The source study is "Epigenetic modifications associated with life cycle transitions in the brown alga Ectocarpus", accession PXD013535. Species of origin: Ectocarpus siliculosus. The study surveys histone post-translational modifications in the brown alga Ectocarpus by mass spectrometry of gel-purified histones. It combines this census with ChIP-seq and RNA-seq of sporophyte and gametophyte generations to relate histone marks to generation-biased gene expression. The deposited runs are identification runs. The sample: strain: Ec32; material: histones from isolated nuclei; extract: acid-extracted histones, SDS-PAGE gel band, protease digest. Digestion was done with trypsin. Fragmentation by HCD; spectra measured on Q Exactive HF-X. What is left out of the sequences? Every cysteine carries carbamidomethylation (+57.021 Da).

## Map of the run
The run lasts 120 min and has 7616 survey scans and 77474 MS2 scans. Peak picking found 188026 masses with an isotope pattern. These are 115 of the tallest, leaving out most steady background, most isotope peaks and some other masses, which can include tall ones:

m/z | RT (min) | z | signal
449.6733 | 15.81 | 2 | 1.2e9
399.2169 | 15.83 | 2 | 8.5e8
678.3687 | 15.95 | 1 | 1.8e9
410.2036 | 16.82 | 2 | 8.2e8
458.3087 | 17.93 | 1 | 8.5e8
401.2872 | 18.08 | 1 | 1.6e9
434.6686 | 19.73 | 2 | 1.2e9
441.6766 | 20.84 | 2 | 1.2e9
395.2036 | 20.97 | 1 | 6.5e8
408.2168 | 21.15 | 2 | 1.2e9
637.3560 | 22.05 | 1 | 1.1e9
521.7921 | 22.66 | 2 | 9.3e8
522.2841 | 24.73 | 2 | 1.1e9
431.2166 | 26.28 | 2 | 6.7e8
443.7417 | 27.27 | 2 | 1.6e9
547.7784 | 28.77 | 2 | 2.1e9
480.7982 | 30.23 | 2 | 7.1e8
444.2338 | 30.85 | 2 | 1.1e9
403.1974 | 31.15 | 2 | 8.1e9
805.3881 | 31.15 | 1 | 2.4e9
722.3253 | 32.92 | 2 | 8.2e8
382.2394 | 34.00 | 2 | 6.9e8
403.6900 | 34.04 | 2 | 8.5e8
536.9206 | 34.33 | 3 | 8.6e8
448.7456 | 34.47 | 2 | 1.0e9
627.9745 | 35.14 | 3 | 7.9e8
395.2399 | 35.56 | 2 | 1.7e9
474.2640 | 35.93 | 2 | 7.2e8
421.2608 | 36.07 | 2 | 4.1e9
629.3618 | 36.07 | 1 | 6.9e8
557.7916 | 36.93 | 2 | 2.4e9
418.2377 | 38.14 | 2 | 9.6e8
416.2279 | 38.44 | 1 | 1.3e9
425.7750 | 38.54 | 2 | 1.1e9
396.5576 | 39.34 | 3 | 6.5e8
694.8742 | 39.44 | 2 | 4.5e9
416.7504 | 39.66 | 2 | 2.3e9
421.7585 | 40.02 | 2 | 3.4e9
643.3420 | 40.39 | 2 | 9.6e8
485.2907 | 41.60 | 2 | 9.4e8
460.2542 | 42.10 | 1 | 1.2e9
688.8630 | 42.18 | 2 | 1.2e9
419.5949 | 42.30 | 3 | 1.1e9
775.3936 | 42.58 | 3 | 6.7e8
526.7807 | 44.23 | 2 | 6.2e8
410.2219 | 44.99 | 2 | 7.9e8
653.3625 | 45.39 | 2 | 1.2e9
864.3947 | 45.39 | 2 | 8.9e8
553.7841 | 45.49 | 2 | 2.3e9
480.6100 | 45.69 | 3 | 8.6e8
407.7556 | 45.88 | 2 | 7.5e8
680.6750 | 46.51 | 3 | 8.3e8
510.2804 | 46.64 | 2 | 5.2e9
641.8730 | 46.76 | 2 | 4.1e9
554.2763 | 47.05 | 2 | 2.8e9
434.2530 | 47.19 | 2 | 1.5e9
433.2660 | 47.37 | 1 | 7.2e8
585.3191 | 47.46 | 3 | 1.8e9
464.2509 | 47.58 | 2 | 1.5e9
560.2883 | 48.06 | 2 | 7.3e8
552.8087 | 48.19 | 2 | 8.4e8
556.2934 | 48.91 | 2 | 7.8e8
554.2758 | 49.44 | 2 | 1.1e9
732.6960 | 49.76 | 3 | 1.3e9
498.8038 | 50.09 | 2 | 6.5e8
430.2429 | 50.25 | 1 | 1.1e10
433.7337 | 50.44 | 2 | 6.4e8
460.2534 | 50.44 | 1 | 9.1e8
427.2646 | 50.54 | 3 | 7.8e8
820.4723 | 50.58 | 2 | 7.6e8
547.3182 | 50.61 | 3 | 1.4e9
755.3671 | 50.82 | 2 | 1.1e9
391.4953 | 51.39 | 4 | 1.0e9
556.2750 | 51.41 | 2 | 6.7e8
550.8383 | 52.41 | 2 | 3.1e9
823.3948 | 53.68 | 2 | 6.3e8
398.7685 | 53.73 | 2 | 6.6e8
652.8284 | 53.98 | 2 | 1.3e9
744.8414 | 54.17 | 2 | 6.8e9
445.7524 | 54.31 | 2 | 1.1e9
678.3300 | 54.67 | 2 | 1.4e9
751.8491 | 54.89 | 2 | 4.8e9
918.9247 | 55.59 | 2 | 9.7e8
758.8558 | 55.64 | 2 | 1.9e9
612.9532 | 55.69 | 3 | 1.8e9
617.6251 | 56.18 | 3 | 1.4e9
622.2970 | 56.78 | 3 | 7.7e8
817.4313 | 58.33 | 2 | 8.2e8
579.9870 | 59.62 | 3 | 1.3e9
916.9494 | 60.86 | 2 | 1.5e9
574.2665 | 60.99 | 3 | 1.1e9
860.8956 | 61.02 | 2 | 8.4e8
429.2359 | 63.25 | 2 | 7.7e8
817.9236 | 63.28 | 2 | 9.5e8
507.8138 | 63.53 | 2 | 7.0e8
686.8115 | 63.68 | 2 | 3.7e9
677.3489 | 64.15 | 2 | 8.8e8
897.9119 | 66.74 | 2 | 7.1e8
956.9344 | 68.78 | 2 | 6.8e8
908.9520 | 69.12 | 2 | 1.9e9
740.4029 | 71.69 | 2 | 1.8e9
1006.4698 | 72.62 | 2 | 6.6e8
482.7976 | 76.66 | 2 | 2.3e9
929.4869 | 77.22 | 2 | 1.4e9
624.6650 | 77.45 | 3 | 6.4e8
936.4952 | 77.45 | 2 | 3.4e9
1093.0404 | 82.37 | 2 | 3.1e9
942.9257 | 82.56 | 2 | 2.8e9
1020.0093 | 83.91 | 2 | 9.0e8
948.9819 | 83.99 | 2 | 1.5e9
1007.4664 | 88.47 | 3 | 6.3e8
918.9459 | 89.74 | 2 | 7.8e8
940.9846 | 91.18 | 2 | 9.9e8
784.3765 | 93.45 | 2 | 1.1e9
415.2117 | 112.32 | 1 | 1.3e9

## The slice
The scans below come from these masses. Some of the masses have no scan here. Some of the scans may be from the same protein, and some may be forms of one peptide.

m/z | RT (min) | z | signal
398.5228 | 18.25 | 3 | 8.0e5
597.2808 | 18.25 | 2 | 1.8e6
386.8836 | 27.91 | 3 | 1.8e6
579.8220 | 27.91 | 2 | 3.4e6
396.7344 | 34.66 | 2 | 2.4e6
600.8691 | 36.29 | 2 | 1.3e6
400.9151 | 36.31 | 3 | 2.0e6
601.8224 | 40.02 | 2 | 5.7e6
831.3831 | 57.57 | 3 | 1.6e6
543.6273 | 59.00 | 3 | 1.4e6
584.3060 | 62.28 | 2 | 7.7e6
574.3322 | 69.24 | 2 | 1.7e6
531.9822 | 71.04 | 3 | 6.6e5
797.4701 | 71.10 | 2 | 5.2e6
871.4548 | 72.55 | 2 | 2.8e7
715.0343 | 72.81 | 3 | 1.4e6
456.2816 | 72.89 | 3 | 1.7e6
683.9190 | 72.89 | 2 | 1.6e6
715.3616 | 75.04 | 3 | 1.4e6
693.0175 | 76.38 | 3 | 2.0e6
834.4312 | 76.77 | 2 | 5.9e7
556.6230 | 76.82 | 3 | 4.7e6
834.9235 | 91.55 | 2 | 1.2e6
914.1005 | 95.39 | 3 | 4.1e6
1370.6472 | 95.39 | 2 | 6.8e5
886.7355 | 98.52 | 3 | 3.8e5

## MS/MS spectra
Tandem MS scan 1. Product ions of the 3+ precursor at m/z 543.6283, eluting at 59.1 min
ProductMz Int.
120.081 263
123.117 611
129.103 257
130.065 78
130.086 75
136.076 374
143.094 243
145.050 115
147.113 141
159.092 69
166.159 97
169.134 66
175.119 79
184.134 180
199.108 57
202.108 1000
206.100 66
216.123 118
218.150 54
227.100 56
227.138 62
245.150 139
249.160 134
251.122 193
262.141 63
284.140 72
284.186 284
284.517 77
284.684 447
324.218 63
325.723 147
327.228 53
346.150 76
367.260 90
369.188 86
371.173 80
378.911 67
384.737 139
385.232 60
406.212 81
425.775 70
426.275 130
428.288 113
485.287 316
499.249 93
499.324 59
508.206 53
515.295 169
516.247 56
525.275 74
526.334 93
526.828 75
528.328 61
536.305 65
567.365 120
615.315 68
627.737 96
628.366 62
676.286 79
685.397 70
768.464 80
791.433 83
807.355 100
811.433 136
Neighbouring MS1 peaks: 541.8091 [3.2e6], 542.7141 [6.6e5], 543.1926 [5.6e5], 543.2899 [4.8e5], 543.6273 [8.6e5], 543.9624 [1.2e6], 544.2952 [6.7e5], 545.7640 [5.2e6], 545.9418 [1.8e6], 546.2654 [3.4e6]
Candidate: KLPWSPEYEAPLAK (fairly high, 90%)
From: C2 domain-containing protein (Esi_0145_0010, D8LF87)
Assignments:
Imm-Y	136.076
y1-H2O	129.103
y1	147.113
y4	428.288
y7	791.433
y1-NH3	130.086
Imm-W	159.092
y6	628.366
y5	499.324
y2	218.150

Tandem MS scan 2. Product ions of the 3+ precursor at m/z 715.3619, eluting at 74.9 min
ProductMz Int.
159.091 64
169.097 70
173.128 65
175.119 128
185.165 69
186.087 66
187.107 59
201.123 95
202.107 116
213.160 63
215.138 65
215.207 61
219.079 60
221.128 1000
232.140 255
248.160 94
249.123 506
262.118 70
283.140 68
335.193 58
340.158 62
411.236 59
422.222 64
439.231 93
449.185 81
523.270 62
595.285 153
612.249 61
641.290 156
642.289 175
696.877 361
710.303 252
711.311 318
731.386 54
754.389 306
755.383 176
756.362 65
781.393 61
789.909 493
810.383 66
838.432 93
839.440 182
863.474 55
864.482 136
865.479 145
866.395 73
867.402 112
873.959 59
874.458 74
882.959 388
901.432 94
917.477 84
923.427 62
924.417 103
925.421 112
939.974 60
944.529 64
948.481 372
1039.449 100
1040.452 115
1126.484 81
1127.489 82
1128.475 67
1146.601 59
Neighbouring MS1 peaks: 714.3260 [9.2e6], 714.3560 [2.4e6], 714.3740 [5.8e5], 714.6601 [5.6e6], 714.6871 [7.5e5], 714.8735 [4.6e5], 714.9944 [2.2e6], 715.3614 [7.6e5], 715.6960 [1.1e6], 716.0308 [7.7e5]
Candidate: TFMSVAN(+0.98)GIDRLPFATSSTK (high, 99%)
From: Protein disulfide-isomerase (Pdi3, D7FM90)
Assignments:
a2	221.128
b2	249.123
y15(2+)	789.909
y17(2+)	882.959
y18(2+)	948.481
y13(2+)	696.877
y14(2+)	754.389
y16(2+)	839.440
y2	248.160
y8	838.432
b4-H2O	449.185
y17-H2O(2+) M+1	874.458
int(SV-H2O)	169.097
y4	422.222
y5	523.270
y15-NH3(2+)	781.393
int(MS)	219.079
y17-H2O(2+)	873.959
int(SV)	187.107
y3	335.193

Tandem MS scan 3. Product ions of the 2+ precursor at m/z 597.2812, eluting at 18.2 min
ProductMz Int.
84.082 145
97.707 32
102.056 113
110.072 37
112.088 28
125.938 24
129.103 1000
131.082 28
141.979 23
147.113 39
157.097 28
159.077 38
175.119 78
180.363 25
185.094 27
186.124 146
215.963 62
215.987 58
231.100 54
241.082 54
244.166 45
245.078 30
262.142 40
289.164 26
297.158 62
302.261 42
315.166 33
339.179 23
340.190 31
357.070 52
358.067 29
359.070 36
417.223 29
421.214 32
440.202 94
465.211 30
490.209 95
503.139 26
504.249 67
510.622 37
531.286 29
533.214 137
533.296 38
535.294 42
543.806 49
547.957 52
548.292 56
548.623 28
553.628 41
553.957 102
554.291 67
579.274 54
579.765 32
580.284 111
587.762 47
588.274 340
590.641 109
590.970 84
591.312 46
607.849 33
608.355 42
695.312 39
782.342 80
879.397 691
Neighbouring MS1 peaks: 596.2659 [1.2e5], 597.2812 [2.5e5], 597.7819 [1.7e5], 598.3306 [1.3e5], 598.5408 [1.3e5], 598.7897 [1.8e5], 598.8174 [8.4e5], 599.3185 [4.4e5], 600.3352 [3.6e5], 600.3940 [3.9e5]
Candidate: EGKPSDYQGGR (high, 99%)
From: Protein disulfide-isomerase (Pdi3, D7FM90)
Assignments:
y8	879.397
prec-H2O(2+)	588.274
Imm-K-NH3	84.082
a1	102.056
y5	580.284
y8(2+)	440.202
y7	782.342
y1	175.119
y9(2+)	504.249
b3-H2O	297.158
y6	695.312
a2	159.077
b3	315.166
y4	417.223
Imm-R-NH3	112.088
y3	289.164

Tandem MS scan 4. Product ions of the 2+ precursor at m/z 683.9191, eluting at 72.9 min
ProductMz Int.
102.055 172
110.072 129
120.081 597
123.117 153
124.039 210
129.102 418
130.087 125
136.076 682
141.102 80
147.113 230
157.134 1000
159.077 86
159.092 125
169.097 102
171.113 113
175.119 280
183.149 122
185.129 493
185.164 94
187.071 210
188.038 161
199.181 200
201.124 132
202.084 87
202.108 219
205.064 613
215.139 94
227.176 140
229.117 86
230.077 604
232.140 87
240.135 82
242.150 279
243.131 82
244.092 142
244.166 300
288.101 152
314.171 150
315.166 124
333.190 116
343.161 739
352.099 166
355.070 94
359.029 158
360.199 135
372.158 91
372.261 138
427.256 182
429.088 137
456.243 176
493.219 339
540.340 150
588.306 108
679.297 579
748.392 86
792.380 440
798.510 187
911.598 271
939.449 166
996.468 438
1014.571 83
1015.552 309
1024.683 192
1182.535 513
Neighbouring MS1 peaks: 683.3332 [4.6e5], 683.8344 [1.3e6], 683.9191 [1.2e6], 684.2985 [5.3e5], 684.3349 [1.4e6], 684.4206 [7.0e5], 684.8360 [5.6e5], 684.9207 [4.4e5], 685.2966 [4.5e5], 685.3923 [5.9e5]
Candidate: NDIILAELLKPK (high, 99%)
From: C2 domain-containing protein (Esi_0145_0010, D8LF87)
Assignments:
b3	343.161
b2	230.077
y1-H2O	129.102
y2	244.166
y8	911.598
y1	147.113
y9	1024.683
y7	798.510
int(ILAE)	427.256
b4	456.243
Imm-E	102.055
int(LAE)	314.171
y3	372.261
y1-NH3	130.087
a3	315.166
a2	202.084
Probably mixed in: ALGEGFLWCTGR (2+, m/z 683.83): y1 175.119, b2 185.129, y2 232.140, b3 242.150, y3 333.190, y4 493.219, y5 679.297, y6 792.380, y7 939.449, y8 996.468, y10 1182.535

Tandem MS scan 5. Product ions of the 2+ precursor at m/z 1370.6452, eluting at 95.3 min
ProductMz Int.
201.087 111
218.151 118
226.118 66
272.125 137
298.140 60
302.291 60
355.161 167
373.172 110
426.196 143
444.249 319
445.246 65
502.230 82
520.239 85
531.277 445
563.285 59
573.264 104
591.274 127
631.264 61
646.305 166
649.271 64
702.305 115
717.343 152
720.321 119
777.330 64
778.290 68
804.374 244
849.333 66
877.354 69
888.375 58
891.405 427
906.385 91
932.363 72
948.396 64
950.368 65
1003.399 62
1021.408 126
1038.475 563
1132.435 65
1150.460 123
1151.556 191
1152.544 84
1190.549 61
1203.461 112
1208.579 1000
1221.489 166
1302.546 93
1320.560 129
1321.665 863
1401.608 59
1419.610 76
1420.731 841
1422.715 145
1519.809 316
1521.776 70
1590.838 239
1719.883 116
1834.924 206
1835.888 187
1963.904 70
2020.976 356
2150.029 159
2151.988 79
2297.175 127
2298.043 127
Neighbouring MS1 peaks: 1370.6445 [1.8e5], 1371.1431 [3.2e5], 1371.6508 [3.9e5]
Candidate: AEATAFEGEDEAVVLGLFSSADSPEAK (high, 98%)
From: Protein disulfide-isomerase (Pdi3, D7FM90)
Assignments:
y12	1208.579
y13	1321.665
y14	1420.731
y10	1038.475
y5	531.277
y9	891.405
y20	2020.976
y4	444.249
y15	1519.809
y8	804.374
y16	1590.838
y18	1834.924
y11	1151.556
b4-H2O	355.161
y6	646.305
b12	1221.489
y21	2150.029
y7	717.343
b5-H2O	426.196
b3	272.125
b13	1320.560
b6	591.274
b10	1021.408
b11	1150.460
b7	720.321
y2	218.151
y17	1719.883
b7-H2O	702.305
b2	201.087
b4	373.172
b6-H2O	573.264
b13-H2O	1302.546
b9	906.385
b11-H2O	1132.435
b10-H2O	1003.399
int(PEA)	298.140
a6	563.285
b14-H2O	1401.608
b9-H2O	888.375

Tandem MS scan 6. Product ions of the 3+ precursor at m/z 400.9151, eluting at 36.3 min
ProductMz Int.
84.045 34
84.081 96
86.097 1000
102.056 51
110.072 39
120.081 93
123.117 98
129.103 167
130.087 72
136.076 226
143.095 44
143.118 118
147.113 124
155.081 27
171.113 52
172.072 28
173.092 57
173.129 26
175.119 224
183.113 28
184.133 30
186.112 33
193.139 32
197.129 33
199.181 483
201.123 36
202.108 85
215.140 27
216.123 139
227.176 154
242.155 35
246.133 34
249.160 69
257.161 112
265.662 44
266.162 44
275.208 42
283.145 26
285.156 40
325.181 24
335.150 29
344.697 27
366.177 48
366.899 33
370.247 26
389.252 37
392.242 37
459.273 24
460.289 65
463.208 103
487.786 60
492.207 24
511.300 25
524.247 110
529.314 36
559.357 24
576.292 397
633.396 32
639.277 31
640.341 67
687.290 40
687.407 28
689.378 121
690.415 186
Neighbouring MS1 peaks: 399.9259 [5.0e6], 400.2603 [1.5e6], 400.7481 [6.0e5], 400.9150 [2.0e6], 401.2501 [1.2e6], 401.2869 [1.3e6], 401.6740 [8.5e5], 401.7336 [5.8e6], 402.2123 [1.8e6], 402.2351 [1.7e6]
Candidate: LLGGGIGGSTLKK (high, 99%)
From: C2 domain-containing protein (Esi_0145_0010, D8LF87)
Assignments:
Imm-L/I	86.097
a2	199.181
y7	690.415
y1-H2O	129.103
b2	227.176
y1	147.113
Imm-K-NH3	84.081
y1-NH3	130.087
y11(2+)	487.786
y2	275.208
int(LGGG)	285.156
y6	633.396
int(GGG)	172.072
y10(2+)	459.273
Probably mixed in: GSRPLEVATLR (3+, m/z 400.23): y1 175.119, y3 389.252, y4 460.289, b5 511.300, y5 559.357, b6 640.341

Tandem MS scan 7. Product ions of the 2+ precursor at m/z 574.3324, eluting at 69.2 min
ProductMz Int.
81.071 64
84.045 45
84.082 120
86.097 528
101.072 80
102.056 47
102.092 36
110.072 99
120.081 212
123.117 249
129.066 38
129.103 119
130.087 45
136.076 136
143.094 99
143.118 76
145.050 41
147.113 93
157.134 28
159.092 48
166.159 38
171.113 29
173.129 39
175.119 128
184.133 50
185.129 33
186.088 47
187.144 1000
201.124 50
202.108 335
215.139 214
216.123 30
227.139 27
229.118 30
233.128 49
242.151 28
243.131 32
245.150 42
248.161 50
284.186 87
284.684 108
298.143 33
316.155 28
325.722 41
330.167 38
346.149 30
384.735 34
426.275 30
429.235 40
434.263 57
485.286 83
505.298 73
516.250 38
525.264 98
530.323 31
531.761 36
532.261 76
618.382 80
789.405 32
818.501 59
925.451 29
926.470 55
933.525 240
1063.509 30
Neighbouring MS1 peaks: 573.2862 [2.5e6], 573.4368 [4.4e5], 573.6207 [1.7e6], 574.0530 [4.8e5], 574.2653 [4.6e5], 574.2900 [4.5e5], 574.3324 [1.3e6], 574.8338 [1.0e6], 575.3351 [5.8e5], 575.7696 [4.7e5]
Candidate: TIDSLIASVTK (high, 99%)
From: PsbP C-terminal domain-containing protein (Esi_0233_0001, D7FSF3)
Assignments:
a2	187.144
Imm-L/I	86.097
y9	933.525
b2	215.139
Imm-K-NH3	84.082
y1-H2O	129.103
y1	147.113
y6	618.382
y5	505.298
y8	818.501
y4	434.263
int(SL)	201.124
y2	248.161
y1-NH3	130.087
int(IDSL)	429.235
int(SL-CO)	173.129
b3	330.167
int(IA)	185.129
int(ID)	229.118
int(IA-CO)	157.134

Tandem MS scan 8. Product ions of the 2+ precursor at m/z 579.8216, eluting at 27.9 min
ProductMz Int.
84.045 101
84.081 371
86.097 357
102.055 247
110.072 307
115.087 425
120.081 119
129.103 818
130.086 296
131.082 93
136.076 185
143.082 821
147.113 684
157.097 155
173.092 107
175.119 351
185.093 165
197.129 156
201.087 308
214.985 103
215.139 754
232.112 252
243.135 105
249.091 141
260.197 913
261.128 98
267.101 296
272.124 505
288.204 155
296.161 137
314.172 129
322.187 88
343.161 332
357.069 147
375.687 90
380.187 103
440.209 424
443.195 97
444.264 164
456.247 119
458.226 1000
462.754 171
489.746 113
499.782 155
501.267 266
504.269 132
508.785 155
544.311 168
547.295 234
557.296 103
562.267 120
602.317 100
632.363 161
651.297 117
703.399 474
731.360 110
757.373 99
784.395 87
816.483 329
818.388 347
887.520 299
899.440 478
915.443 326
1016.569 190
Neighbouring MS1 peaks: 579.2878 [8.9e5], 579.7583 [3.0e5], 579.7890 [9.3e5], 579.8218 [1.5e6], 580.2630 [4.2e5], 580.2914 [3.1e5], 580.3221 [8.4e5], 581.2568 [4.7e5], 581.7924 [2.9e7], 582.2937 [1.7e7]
Candidate: AAEALAKEDLK (high, 99%)
From: Protein disulfide-isomerase (Pdi3, D7FM90)
Assignments:
y2	260.197
b2	143.082
y1-H2O	129.103
y1	147.113
b3	272.124
b9	899.440
y6	703.399
a2	115.087
Imm-K-NH3	84.081
Imm-L/I	86.097
b4	343.161
y7	816.483
int(AE)	201.087
y8	887.520
y1-NH3	130.086
Imm-E	102.055
y9	1016.569
y8(2+)	444.264
y5	632.363
y9-H2O(2+)	499.782
y9(2+)	508.785
int(EAL-H2O)	296.161
y4	504.269
int(EAL)	314.172
b5	456.247
int(AE-CO)	173.092
Imm-E-H2O	84.045

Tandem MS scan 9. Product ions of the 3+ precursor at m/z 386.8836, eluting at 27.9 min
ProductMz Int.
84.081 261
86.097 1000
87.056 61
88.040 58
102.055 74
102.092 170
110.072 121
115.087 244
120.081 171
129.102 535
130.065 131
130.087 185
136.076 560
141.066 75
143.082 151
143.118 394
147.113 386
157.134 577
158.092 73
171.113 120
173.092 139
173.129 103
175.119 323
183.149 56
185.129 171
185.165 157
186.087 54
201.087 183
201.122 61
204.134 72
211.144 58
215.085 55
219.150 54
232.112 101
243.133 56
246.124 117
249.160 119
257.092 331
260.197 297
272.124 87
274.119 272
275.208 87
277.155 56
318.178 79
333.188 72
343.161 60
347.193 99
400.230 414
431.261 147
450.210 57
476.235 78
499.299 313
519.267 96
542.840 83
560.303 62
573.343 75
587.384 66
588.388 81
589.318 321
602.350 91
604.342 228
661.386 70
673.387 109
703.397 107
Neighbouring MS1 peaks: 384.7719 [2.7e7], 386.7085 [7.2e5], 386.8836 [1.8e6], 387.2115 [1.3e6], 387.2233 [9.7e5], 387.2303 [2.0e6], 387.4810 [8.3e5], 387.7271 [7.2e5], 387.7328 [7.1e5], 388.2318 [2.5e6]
The same neutral mass as scan 8, at another charge and at about the same time. Recurring here: that scan's b2, b3, b4, y1, y2 and y6.
Candidate: AAEALAKEDLK (high, 99%)
From: Protein disulfide-isomerase (Pdi3, D7FM90)
Assignments:
Imm-L/I	86.097
y1-H2O	129.102
y7-NH3(2+)	400.230
y1	147.113
y2	260.197
Imm-K-NH3	84.081
a2	115.087
y1-NH3	130.087
b2	143.082
y6	703.397
b3	272.124
Imm-E	102.055
b4	343.161
Imm-D	88.040

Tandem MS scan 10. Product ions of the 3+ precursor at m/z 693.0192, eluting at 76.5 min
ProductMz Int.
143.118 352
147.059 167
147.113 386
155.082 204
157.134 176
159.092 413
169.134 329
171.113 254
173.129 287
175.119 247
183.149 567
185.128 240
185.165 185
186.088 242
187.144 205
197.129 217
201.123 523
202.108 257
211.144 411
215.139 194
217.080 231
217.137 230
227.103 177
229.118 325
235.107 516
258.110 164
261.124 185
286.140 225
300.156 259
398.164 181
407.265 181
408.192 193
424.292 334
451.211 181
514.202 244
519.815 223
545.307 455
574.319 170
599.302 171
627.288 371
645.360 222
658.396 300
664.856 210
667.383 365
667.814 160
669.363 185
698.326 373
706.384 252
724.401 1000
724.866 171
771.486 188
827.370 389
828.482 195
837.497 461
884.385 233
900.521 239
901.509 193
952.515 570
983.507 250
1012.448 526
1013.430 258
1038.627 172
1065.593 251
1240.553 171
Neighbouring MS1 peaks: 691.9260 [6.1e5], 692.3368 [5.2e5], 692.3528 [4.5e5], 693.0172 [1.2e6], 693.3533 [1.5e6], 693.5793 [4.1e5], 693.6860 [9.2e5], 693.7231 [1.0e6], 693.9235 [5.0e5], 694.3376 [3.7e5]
Candidate: FNDHIAEGQLDLGPYFIK (high, 99%)
From: C2 domain-containing protein (Esi_0145_0010, D8LF87)
Assignments:
y6	724.401
y8	952.515
b9	1012.448
y7	837.497
b7	827.370
y1	147.113
b6	698.326
b5	627.288
y5	667.383
y9	1065.593
b4	514.202
b8	884.385
int(DLG)	286.140
int(PYF)	408.192
y3	407.265
b11	1240.553
int(AEG)	258.110

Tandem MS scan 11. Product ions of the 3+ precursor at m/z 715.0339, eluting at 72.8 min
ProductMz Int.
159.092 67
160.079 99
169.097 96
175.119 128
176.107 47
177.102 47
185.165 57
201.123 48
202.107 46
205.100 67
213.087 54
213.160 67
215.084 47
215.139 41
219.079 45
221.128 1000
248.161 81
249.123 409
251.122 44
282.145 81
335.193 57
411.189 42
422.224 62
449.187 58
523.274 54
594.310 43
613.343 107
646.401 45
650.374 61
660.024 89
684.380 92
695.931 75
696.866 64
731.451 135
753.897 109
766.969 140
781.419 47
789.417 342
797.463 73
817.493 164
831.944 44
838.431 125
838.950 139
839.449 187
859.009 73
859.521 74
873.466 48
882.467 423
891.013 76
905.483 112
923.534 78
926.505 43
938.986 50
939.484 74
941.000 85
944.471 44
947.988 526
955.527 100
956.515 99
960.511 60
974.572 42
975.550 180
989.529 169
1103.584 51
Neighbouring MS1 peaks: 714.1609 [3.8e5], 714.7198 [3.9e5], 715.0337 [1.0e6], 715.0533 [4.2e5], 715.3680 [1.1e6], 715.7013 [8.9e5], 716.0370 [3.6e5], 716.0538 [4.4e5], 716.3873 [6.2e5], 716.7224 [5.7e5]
Compared with scan 2, the neutral mass is about 0.98 Da lighter. Shared peaks include scan 2's b2, y2, y3, y4, y5 and y8. Moved by the same mass, divided by the ion's charge: that scan's y14(2+) to 753.897, y15(2+) to 789.417, y16(2+) to 838.950, y17(2+) to 882.467, y18(2+) to 947.988.
Candidate: TFMSVANGIDRLPFATSSTK (high, 99%)
From: Protein disulfide-isomerase (Pdi3, D7FM90)
Assignments:
a2	221.128
y18(2+)	947.988
y17(2+)	882.467
b2	249.123
y15(2+)	789.417
y16(2+) M+1	839.449
y16(2+)	838.950
y8	838.431
y14(2+)	753.897
y2	248.161
y18-H2O(2+) M+1	939.484
y3-H2O(2+)	159.092
y4	422.224
b4-H2O	449.187
y3	335.193
y5	523.274
y18-H2O(2+)	938.986
y17-H2O(2+)	873.466
int(MS)	219.079
y6	594.310

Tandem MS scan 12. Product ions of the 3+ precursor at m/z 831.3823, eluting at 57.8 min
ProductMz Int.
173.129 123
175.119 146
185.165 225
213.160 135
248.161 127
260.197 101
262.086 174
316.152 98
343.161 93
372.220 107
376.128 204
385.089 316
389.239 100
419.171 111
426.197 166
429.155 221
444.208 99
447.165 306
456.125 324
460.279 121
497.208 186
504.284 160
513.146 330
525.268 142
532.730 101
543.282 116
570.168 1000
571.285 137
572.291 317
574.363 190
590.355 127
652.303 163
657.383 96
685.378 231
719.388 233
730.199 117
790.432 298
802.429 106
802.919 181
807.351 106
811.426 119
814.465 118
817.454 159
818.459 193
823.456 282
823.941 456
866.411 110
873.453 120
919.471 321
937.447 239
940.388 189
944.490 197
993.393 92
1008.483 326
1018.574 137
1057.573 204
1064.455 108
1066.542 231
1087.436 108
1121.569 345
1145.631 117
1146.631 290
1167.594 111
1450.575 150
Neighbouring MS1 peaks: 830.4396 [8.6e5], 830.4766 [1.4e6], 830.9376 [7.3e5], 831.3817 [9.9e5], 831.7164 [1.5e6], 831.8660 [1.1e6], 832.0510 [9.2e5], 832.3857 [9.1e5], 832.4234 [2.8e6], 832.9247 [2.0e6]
Candidate: VHM(+15.99)LYM(+15.99)ADASSSTFEAESAALTK (fairly high, 90%)
From: Protein disulfide-isomerase (Pdi3, D7FM90)
Assignments:
y9	919.471
y8	790.432
y7	719.388
y10	1066.542
b8(2+)	497.208
y10-NH3(2+)	525.268
y2	248.161
y6	590.355
y11	1167.594
b9	1064.455
b6	807.351
b9(2+)	532.730

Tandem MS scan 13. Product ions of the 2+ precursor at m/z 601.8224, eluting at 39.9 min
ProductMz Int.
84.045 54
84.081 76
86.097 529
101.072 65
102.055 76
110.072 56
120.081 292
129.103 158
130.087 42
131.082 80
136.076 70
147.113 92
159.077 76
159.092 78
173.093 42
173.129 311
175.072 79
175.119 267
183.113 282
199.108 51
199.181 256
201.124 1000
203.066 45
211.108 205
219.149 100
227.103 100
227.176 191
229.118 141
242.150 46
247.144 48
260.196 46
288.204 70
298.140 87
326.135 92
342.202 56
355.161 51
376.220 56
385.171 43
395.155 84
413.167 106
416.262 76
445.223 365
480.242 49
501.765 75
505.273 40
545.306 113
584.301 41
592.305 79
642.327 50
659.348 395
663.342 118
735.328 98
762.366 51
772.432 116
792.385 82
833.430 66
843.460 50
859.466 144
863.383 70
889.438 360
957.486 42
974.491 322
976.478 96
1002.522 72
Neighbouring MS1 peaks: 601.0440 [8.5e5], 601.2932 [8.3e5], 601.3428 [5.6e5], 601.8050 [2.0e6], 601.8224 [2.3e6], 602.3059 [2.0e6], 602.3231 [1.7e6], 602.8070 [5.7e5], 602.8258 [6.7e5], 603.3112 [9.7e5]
Candidate: TVLPEASGVSSR (high, 99%)
From: PsbP C-terminal domain-containing protein (Esi_0233_0001, D7FSF3)
Assignments:
b2	201.124
Imm-L/I	86.097
y9(2+)	445.223
y9	889.438
a2	173.129
b2-H2O	183.113
y1	175.119
y7	663.342
int(PE)	227.103
int(PEA)	298.140
y8	792.385
int(AS-CO)	131.082
y6	592.305
int(SS)	175.072
Imm-E	102.055
int(AS)	159.077
y10(2+)	501.765
y10	1002.522
Imm-E-H2O	84.045
int(PE-CO)	199.108
int(PEAS)	385.171
y5	505.273
Probably mixed in: EVDSLNEQIR (2+, m/z 601.80): b2 229.118, y2 288.204, y3 416.262, y4 545.306, y5 659.348, y6 772.432, y7 859.466, y8 974.491

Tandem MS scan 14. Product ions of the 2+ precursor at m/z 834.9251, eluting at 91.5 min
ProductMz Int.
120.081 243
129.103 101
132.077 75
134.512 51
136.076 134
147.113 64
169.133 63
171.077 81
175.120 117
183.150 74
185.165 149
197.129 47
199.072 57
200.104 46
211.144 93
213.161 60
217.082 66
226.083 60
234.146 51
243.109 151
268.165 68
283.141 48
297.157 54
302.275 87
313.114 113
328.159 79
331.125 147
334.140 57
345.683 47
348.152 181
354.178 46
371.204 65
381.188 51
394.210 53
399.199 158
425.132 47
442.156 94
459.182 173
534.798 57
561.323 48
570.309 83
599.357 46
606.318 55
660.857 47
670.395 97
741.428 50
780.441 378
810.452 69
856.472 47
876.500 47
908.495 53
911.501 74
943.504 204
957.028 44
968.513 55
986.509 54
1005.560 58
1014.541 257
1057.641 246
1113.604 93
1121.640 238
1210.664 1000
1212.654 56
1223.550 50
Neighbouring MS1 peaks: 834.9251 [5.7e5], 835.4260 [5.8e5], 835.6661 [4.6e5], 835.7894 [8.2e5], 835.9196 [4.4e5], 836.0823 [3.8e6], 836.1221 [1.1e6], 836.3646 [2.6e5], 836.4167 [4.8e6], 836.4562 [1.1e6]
Candidate: N(+0.98)TNQPVAYPIFTFR (fairly high, 95%)
From: Cytochrome b559 subunit beta (psbF, D1J7D4)
Assignments:
y10	1210.664
y6	780.441
y8	1014.541
Imm-F	120.081
y7	943.504
b4	459.182
int(NQ)	243.109
b3	331.125
Imm-Y	136.076
y1	175.120
b3-H2O	313.114
b4-NH3	442.156
int(PI)	211.144
y9	1113.604
y4	570.309
int(PI-CO)	183.150
int(PVA)	268.165
b2	217.082
int(PV-CO)	169.133
b2-H2O	199.072
y11-H2O(2+)	660.857
int(PV)	197.129

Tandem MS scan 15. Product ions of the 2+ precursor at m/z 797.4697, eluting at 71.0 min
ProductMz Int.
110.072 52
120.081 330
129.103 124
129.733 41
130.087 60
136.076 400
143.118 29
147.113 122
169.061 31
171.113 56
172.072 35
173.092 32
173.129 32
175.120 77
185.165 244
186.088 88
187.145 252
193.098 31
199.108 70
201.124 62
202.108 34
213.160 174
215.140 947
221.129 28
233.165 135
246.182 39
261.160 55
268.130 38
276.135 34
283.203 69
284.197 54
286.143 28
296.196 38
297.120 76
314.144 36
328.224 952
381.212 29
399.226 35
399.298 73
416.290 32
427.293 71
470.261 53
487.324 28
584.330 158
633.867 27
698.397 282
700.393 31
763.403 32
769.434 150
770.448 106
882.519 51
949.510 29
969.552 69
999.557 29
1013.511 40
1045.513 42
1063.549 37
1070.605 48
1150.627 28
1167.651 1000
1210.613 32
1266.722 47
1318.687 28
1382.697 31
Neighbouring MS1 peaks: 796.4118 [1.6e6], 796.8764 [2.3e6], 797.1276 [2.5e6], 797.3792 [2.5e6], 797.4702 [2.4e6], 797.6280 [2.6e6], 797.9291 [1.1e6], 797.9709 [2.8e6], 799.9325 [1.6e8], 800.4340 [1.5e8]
Candidate: TLLVPTSLAPQGQLR (high, 99%)
From: C2 domain-containing protein (Esi_0145_0010, D8LF87)
Assignments:
y11	1167.651
b3	328.224
b2	215.140
y6	698.397
a2	187.145
y11(2+)	584.330
y7	769.434
int(QG)	186.088
y1	175.120
a4	399.298
b4	427.293
int(PT)	199.108
y9	969.552
int(SL)	201.124
int(PT-CO)	171.113
int(PTSLA)	470.261
y8	882.519
y10	1070.605
y12	1266.722
int(PTS-H2O)	268.130
int(PTSL)	399.226
int(SL-CO)	173.129
int(PTS)	286.143
y11-NH3	1150.627
y12(2+)	633.867
Probably mixed in: IVATFNSVM(+15.99)LADGLK (2+, m/z 797.93): y1 147.113, b2 213.160, b3 284.197, y7 763.403, y9 949.510, y10 1063.549, y11 1210.613, y13 1382.697

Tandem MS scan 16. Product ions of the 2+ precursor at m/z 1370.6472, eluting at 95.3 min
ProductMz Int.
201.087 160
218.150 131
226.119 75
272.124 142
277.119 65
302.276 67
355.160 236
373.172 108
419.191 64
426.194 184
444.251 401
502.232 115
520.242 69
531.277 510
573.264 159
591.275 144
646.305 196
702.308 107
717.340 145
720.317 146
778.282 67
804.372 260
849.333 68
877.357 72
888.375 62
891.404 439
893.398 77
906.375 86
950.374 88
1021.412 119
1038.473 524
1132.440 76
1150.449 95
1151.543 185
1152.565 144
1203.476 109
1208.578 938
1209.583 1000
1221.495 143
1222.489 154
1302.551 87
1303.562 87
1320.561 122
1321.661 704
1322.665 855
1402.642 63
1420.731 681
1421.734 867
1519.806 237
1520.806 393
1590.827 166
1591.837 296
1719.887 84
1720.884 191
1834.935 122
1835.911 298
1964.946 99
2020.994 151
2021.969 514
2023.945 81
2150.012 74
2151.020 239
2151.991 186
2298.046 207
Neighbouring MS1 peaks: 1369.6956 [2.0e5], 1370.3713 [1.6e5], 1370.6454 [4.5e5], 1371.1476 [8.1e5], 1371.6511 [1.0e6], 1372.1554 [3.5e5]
Same precursor as scan 5 and at about the same time. Shared peaks include scan 5's y10, y12, y13, y14, y15, y16, y17 and y21.
Candidate: AEATAFEGEDEAVVLGLFSSADSPEAK (high, 99%)
From: Protein disulfide-isomerase (Pdi3, D7FM90)
Assignments:
y12 M+1	1209.583
y12	1208.578
y14 M+1	1421.734
y13 M+1	1322.665
y13	1321.661
y14	1420.731
y10	1038.473
y5	531.277
y9	891.404
y15 M+1	1520.806
y16 M+1	1591.837
y8	804.372
y15	1519.806
b4-H2O	355.160
y6	646.305
b5-H2O	426.194
y16	1590.827
b2	201.087
b6-H2O	573.264
b12 M+1	1222.489
b7	720.317
y7	717.340
b6	591.275
b12	1221.495
b3	272.124
y2	218.150
b13	1320.561
b10	1021.412
b12-H2O	1203.476
b4	373.172
b7-H2O	702.308
b11	1150.449
b13-H2O M+1	1303.562
b13-H2O	1302.551
b9	906.375
y17	1719.887
b20	2023.945
b11-H2O	1132.440
y21	2150.012
int(FE)	277.119
b9-H2O	888.375

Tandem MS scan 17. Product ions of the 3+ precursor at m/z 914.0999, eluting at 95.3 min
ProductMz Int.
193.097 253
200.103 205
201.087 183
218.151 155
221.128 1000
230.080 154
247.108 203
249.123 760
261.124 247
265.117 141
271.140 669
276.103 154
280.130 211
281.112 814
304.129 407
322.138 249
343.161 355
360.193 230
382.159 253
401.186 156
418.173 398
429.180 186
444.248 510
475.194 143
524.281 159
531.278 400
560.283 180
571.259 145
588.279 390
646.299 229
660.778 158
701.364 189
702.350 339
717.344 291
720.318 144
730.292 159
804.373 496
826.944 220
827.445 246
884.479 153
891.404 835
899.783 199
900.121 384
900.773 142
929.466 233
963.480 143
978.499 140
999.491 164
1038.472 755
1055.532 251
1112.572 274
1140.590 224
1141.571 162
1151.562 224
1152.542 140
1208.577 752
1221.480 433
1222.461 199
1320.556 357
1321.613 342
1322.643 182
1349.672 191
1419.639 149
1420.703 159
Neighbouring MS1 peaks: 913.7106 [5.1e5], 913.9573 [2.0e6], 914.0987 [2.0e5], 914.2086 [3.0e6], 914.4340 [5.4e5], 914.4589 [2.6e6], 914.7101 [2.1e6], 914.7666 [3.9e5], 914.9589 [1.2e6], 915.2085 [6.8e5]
Same neutral mass as scan 16, at another charge and at about the same time. Shared peaks include scan 16's y2, y5, y6, y7, y8, y9, y10 and y12.
Candidate: AEATAFEGEDEAVVLGLFSSADSPEAK (high, 99%)
From: Protein disulfide-isomerase (Pdi3, D7FM90)
Assignments:
y9	891.404
y10	1038.472
y12	1208.577
y4	444.248
y8	804.373
b12	1221.480
int(FSS-H2O)	304.129
y5	531.278
b13	1320.556
y14-NH3(2+)	702.350
y7	717.344
int(FSS)	322.138
y6	646.299
y11	1151.562
b2	201.087
y2	218.151
b14	1419.639
b7	720.318

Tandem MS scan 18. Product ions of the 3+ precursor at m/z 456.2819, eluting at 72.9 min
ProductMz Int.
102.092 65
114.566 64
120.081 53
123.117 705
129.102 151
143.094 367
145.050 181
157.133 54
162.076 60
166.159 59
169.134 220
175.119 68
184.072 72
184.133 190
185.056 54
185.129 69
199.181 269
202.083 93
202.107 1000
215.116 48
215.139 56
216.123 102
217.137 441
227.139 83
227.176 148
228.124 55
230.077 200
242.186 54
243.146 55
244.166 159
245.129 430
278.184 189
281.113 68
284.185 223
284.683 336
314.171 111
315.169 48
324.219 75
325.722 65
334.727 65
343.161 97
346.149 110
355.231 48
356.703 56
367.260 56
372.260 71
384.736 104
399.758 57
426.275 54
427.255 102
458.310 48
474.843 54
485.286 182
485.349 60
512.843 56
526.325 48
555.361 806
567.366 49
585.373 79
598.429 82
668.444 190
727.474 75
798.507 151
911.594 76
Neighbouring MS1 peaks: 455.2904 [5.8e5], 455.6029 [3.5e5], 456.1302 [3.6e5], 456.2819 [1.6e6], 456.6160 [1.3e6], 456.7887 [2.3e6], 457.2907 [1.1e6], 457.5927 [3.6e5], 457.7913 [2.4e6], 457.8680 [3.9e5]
Same neutral mass as scan 4, at another charge and at about the same time. The peaks in common include that scan's b2, b3, y2, y3, y7 and y8.
Candidate: NDIILAELLKPK (fairly high, 90%)
From: C2 domain-containing protein (Esi_0145_0010, D8LF87)
Assignments:
b2	230.077
y2	244.166
y7	798.507
y1-H2O	129.102
b3	343.161
a2	202.083
y2-NH3	227.139
y5	598.429
y8	911.594
y6	727.474
y3	372.260
y4	485.349
y7(2+)	399.758
y9(2+)	512.843
y3-NH3	355.231
a3	315.169

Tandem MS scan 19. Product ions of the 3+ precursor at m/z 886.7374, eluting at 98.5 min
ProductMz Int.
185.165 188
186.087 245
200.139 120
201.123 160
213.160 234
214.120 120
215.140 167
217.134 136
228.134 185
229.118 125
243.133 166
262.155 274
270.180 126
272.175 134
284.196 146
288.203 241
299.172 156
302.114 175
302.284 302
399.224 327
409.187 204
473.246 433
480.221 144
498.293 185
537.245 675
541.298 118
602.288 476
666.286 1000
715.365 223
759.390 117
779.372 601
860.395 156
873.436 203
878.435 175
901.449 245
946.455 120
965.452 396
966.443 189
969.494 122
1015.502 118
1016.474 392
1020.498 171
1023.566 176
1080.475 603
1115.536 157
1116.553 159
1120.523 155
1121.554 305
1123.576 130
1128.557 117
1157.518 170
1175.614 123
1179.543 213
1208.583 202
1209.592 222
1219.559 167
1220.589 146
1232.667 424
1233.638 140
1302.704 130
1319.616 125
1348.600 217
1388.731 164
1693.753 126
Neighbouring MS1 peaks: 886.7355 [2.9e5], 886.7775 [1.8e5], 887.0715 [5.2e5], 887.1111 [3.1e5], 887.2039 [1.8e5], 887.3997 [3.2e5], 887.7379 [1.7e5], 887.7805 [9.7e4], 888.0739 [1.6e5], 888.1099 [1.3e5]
Candidate: AVLDVSSSTTEEEMVDWIEGASM(+15.99)R (high, 99%)
From: Protein disulfide-isomerase (Pdi3, D7FM90)
Assignments:
y6	666.286
y5	537.245
y9	1080.475
y7	779.372
y6-CH4SO	602.288
y5-CH4SO	473.246
y8	965.452
y9-CH4SO	1016.474
b4	399.224
y8-CH4SO	901.449
b13	1348.600
y10	1179.543
y3	409.187
b5	498.293
b12	1219.559
b3	284.196
y4	480.221
b16	1693.753
b8	759.390

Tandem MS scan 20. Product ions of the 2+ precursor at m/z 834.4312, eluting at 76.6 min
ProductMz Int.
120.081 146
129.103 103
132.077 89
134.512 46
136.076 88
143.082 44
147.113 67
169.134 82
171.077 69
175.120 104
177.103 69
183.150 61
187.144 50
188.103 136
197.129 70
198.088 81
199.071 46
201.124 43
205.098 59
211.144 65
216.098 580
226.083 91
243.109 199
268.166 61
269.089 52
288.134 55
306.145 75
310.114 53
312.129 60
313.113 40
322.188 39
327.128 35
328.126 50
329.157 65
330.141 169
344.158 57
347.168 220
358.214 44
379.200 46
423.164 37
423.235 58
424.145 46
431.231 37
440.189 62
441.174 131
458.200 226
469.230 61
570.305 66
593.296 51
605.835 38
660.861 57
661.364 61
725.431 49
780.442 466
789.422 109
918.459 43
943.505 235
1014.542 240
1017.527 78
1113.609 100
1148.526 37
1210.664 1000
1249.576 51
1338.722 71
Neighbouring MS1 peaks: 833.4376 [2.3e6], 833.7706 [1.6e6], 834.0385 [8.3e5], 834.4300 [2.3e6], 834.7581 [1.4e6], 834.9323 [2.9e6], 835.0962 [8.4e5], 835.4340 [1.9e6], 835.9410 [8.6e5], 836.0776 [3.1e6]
Against scan 14, this peptide measures about 0.99 Da lighter. Shared peaks include that scan's y1, y4, y6, y7, y8, y9 and y10. Shifted by that mass: scan 14's b2 to 216.098, b3 to 330.141, b4 to 458.200.
Candidate: NTNQPVAYPIFTFR (high, 99%)
From: Cytochrome b559 subunit beta (psbF, D1J7D4)
Assignments:
y10	1210.664
b2	216.098
y6	780.442
y8	1014.542
y7	943.505
b4	458.200
int(NQ)	243.109
b3	330.141
Imm-F	120.081
a2	188.103
b4-NH3	441.174
y1	175.120
y9	1113.609
Imm-Y	136.076
int(PV-CO)	169.134
b2-H2O	198.088
y11	1338.722
int(PV)	197.129
y4	570.305
int(PI)	211.144
b4-H2O	440.189
y11-H2O(2+) M+1	661.364
int(PI-CO)	183.150
int(PVA)	268.166
b3-H2O	312.129
y3	423.235
y11-H2O(2+)	660.861
int(TNQ)	344.158
b2-NH3	199.071
int(PIF)	358.214
b3-NH3	313.113
y2	322.188
y10(2+)	605.835
int(PVAY)	431.231

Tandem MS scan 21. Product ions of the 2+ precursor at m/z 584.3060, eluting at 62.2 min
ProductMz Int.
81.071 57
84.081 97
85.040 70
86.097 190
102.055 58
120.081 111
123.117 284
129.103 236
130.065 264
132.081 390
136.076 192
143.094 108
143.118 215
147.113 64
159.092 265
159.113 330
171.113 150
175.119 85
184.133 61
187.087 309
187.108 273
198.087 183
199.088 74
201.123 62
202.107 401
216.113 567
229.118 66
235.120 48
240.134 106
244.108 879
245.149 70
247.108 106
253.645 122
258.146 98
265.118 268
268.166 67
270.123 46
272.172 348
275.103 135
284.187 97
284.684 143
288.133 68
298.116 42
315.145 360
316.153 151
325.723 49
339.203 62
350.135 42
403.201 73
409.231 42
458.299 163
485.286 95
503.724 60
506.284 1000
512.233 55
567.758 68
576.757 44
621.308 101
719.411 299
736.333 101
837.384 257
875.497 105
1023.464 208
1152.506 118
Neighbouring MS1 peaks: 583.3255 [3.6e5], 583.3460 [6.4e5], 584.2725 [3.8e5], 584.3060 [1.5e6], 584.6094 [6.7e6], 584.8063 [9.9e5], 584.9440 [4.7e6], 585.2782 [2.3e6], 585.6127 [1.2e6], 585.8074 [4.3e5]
Candidate: EYGVGGFPTLK (fairly high, 90%)
From: Protein disulfide-isomerase (Pdi3, D7FM90)
Assignments:
y7	719.411
a2	265.118
y1-H2O	129.103
Imm-Y	136.076
Imm-L/I	86.097
y4	458.299
b2-H2O	275.103
Imm-F	120.081
y9	875.497
Imm-K-NH3	84.081
y1	147.113
a1	102.055
b3	350.135
Probably mixed in: GWAVSVEWTDDPHPR (3+, m/z 584.61): y1 175.119, b2 244.108, y2 272.172, b3 315.145, y3 409.231, y4 506.284, y5 621.308, y6 736.333, y7 837.384, y8 1023.464, y9 1152.506

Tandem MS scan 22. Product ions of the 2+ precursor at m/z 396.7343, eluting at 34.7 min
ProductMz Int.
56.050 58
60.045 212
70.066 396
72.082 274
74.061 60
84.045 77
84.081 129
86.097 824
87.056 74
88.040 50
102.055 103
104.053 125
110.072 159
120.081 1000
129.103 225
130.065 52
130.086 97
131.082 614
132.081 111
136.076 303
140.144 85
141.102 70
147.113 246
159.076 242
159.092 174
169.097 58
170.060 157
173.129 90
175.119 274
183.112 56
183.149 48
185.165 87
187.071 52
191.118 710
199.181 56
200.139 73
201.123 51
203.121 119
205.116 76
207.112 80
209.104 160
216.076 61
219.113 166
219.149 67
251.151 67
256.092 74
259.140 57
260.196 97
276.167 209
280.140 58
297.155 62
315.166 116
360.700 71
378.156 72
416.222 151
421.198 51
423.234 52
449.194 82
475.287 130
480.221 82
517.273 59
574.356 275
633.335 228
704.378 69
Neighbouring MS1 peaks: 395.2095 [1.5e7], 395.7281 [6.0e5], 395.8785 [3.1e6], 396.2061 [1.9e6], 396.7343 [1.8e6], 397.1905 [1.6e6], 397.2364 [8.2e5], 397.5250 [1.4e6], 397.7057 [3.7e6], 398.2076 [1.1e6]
Candidate: AFVNTIK (low, 45%)
From: C2 domain-containing protein (Esi_0145_0010, D8LF87), if the peptide is right
Assignments:
Imm-F	120.081
Imm-L/I	86.097
a2	191.118
y5	574.356
Imm-V	72.082
y1	147.113
y1-H2O	129.103
b2	219.113
y4	475.287
Imm-K-NH3	84.081
int(VNT)	315.166
y2	260.196
y1-NH3	130.086
Imm-N	87.056
int(VNT-H2O)	297.155
Imm-T	74.061

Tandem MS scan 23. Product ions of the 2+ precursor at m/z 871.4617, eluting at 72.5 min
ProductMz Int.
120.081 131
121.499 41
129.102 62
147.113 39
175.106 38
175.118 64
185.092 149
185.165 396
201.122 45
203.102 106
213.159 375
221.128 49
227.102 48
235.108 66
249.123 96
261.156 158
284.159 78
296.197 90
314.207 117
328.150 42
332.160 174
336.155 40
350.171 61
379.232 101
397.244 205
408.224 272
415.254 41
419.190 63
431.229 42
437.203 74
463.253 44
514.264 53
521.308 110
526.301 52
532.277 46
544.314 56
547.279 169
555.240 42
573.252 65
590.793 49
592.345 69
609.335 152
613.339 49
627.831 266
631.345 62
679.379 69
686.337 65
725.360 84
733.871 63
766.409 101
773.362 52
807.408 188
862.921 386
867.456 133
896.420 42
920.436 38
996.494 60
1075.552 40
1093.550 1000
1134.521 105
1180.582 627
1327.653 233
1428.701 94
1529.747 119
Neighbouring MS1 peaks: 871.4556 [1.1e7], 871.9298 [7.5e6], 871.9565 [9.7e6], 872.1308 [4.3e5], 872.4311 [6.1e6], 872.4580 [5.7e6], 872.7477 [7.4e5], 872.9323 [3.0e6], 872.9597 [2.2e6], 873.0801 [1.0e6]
Candidate: LVTTFSPETSSAIFGGK (fairly high, 90%)
From: Protein disulfide-isomerase (Pdi3, D7FM90)
Assignments:
y11	1093.550
y12	1180.582
a2	185.165
b2	213.159
y4	408.224
y13	1327.653
b4-H2O	397.244
int(FSP)	332.160
y11(2+)	547.279
y3	261.156
int(SP)	185.092
y9	867.456
Imm-F	120.081
y15	1529.747
b3	314.207
y5	521.308
int(TT)	203.102
y8	766.409
int(TF)	249.123
y14	1428.701
b3-H2O	296.197
int(TTFS)	437.203
y7	679.379
y6	592.345
int(FS)	235.108
int(PETSSA)	573.252
b6-H2O	631.345
y1-H2O	129.102
int(TTF)	350.171
y10	996.494
b5-H2O	544.314
int(TF-CO)	221.128
y12(2+)	590.793
int(PE)	227.102
int(VT)	201.122
int(PET)	328.150
b4	415.254
int(TFS)	336.155
y1	147.113
int(TT-CO)	175.106

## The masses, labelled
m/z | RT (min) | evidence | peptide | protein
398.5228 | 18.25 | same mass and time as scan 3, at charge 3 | EGKPSDYQGGR | Pdi3
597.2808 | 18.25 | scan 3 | EGKPSDYQGGR | Pdi3
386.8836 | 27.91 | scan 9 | AAEALAKEDLK | Pdi3
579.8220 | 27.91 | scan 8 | AAEALAKEDLK | Pdi3
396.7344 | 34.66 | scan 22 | AFVNTIK (only a guess) | C2 domain-containing protein (D8LF87), if the peptide is right
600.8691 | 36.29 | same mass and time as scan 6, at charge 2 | LLGGGIGGSTLKK | C2 domain-containing protein (D8LF87)
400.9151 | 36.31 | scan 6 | LLGGGIGGSTLKK | C2 domain-containing protein (D8LF87)
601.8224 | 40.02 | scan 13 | TVLPEASGVSSR | PsbP C-terminal domain-containing protein (D7FSF3)
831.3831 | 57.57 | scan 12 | VHM(+15.99)LYM(+15.99)ADASSSTFEAESAALTK | Pdi3
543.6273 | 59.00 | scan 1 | KLPWSPEYEAPLAK | C2 domain-containing protein (D8LF87)
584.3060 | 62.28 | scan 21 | EYGVGGFPTLK | Pdi3
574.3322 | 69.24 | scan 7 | TIDSLIASVTK | PsbP C-terminal domain-containing protein (D7FSF3)
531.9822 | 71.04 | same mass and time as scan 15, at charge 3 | TLLVPTSLAPQGQLR | C2 domain-containing protein (D8LF87)
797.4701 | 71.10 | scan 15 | TLLVPTSLAPQGQLR | C2 domain-containing protein (D8LF87)
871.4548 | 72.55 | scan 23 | LVTTFSPETSSAIFGGK | Pdi3
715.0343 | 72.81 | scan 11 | TFMSVANGIDRLPFATSSTK | Pdi3
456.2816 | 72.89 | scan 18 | NDIILAELLKPK | C2 domain-containing protein (D8LF87)
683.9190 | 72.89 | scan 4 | NDIILAELLKPK | C2 domain-containing protein (D8LF87)
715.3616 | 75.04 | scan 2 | TFMSVAN(+0.98)GIDRLPFATSSTK | Pdi3
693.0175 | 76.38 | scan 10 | FNDHIAEGQLDLGPYFIK | C2 domain-containing protein (D8LF87)
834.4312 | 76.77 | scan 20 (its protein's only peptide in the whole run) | NTNQPVAYPIFTFR | psbF (rests on one peptide)
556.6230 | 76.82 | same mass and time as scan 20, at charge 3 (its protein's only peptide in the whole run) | NTNQPVAYPIFTFR | psbF (rests on one peptide)
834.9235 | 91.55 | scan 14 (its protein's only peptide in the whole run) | N(+0.98)TNQPVAYPIFTFR | psbF (rests on one peptide)
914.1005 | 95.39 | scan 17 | AEATAFEGEDEAVVLGLFSSADSPEAK | Pdi3
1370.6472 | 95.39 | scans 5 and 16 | AEATAFEGEDEAVVLGLFSSADSPEAK | Pdi3
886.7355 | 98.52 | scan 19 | AVLDVSSSTTEEEMVDWIEGASM(+15.99)R | Pdi3

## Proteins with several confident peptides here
- Scans 1, 4, 6, 10, 15 and 18: 5 peptides of C2 domain-containing protein (Esi_0145_0010, D8LF87). These scans cover residues 1292-1305, 1596-1608, 1645-1656, 1786-1800 and 1912-1929 of its 2229 residues. Scan 22 may belong here too.
- Scans 2, 3, 5, 8, 9, 11, 12, 16, 17, 19, 21 and 23: 8 peptides of Protein disulfide-isomerase (Pdi3, D7FM90). These scans cover residues 70-80, 95-105, 109-119, 143-189, 214-254 and 257-279 of its 494 residues.
- Scans 7 and 13: 2 peptides of PsbP C-terminal domain-containing protein (Esi_0233_0001, D7FSF3). These scans cover residues 149-160 and 218-228 of its 230 residues.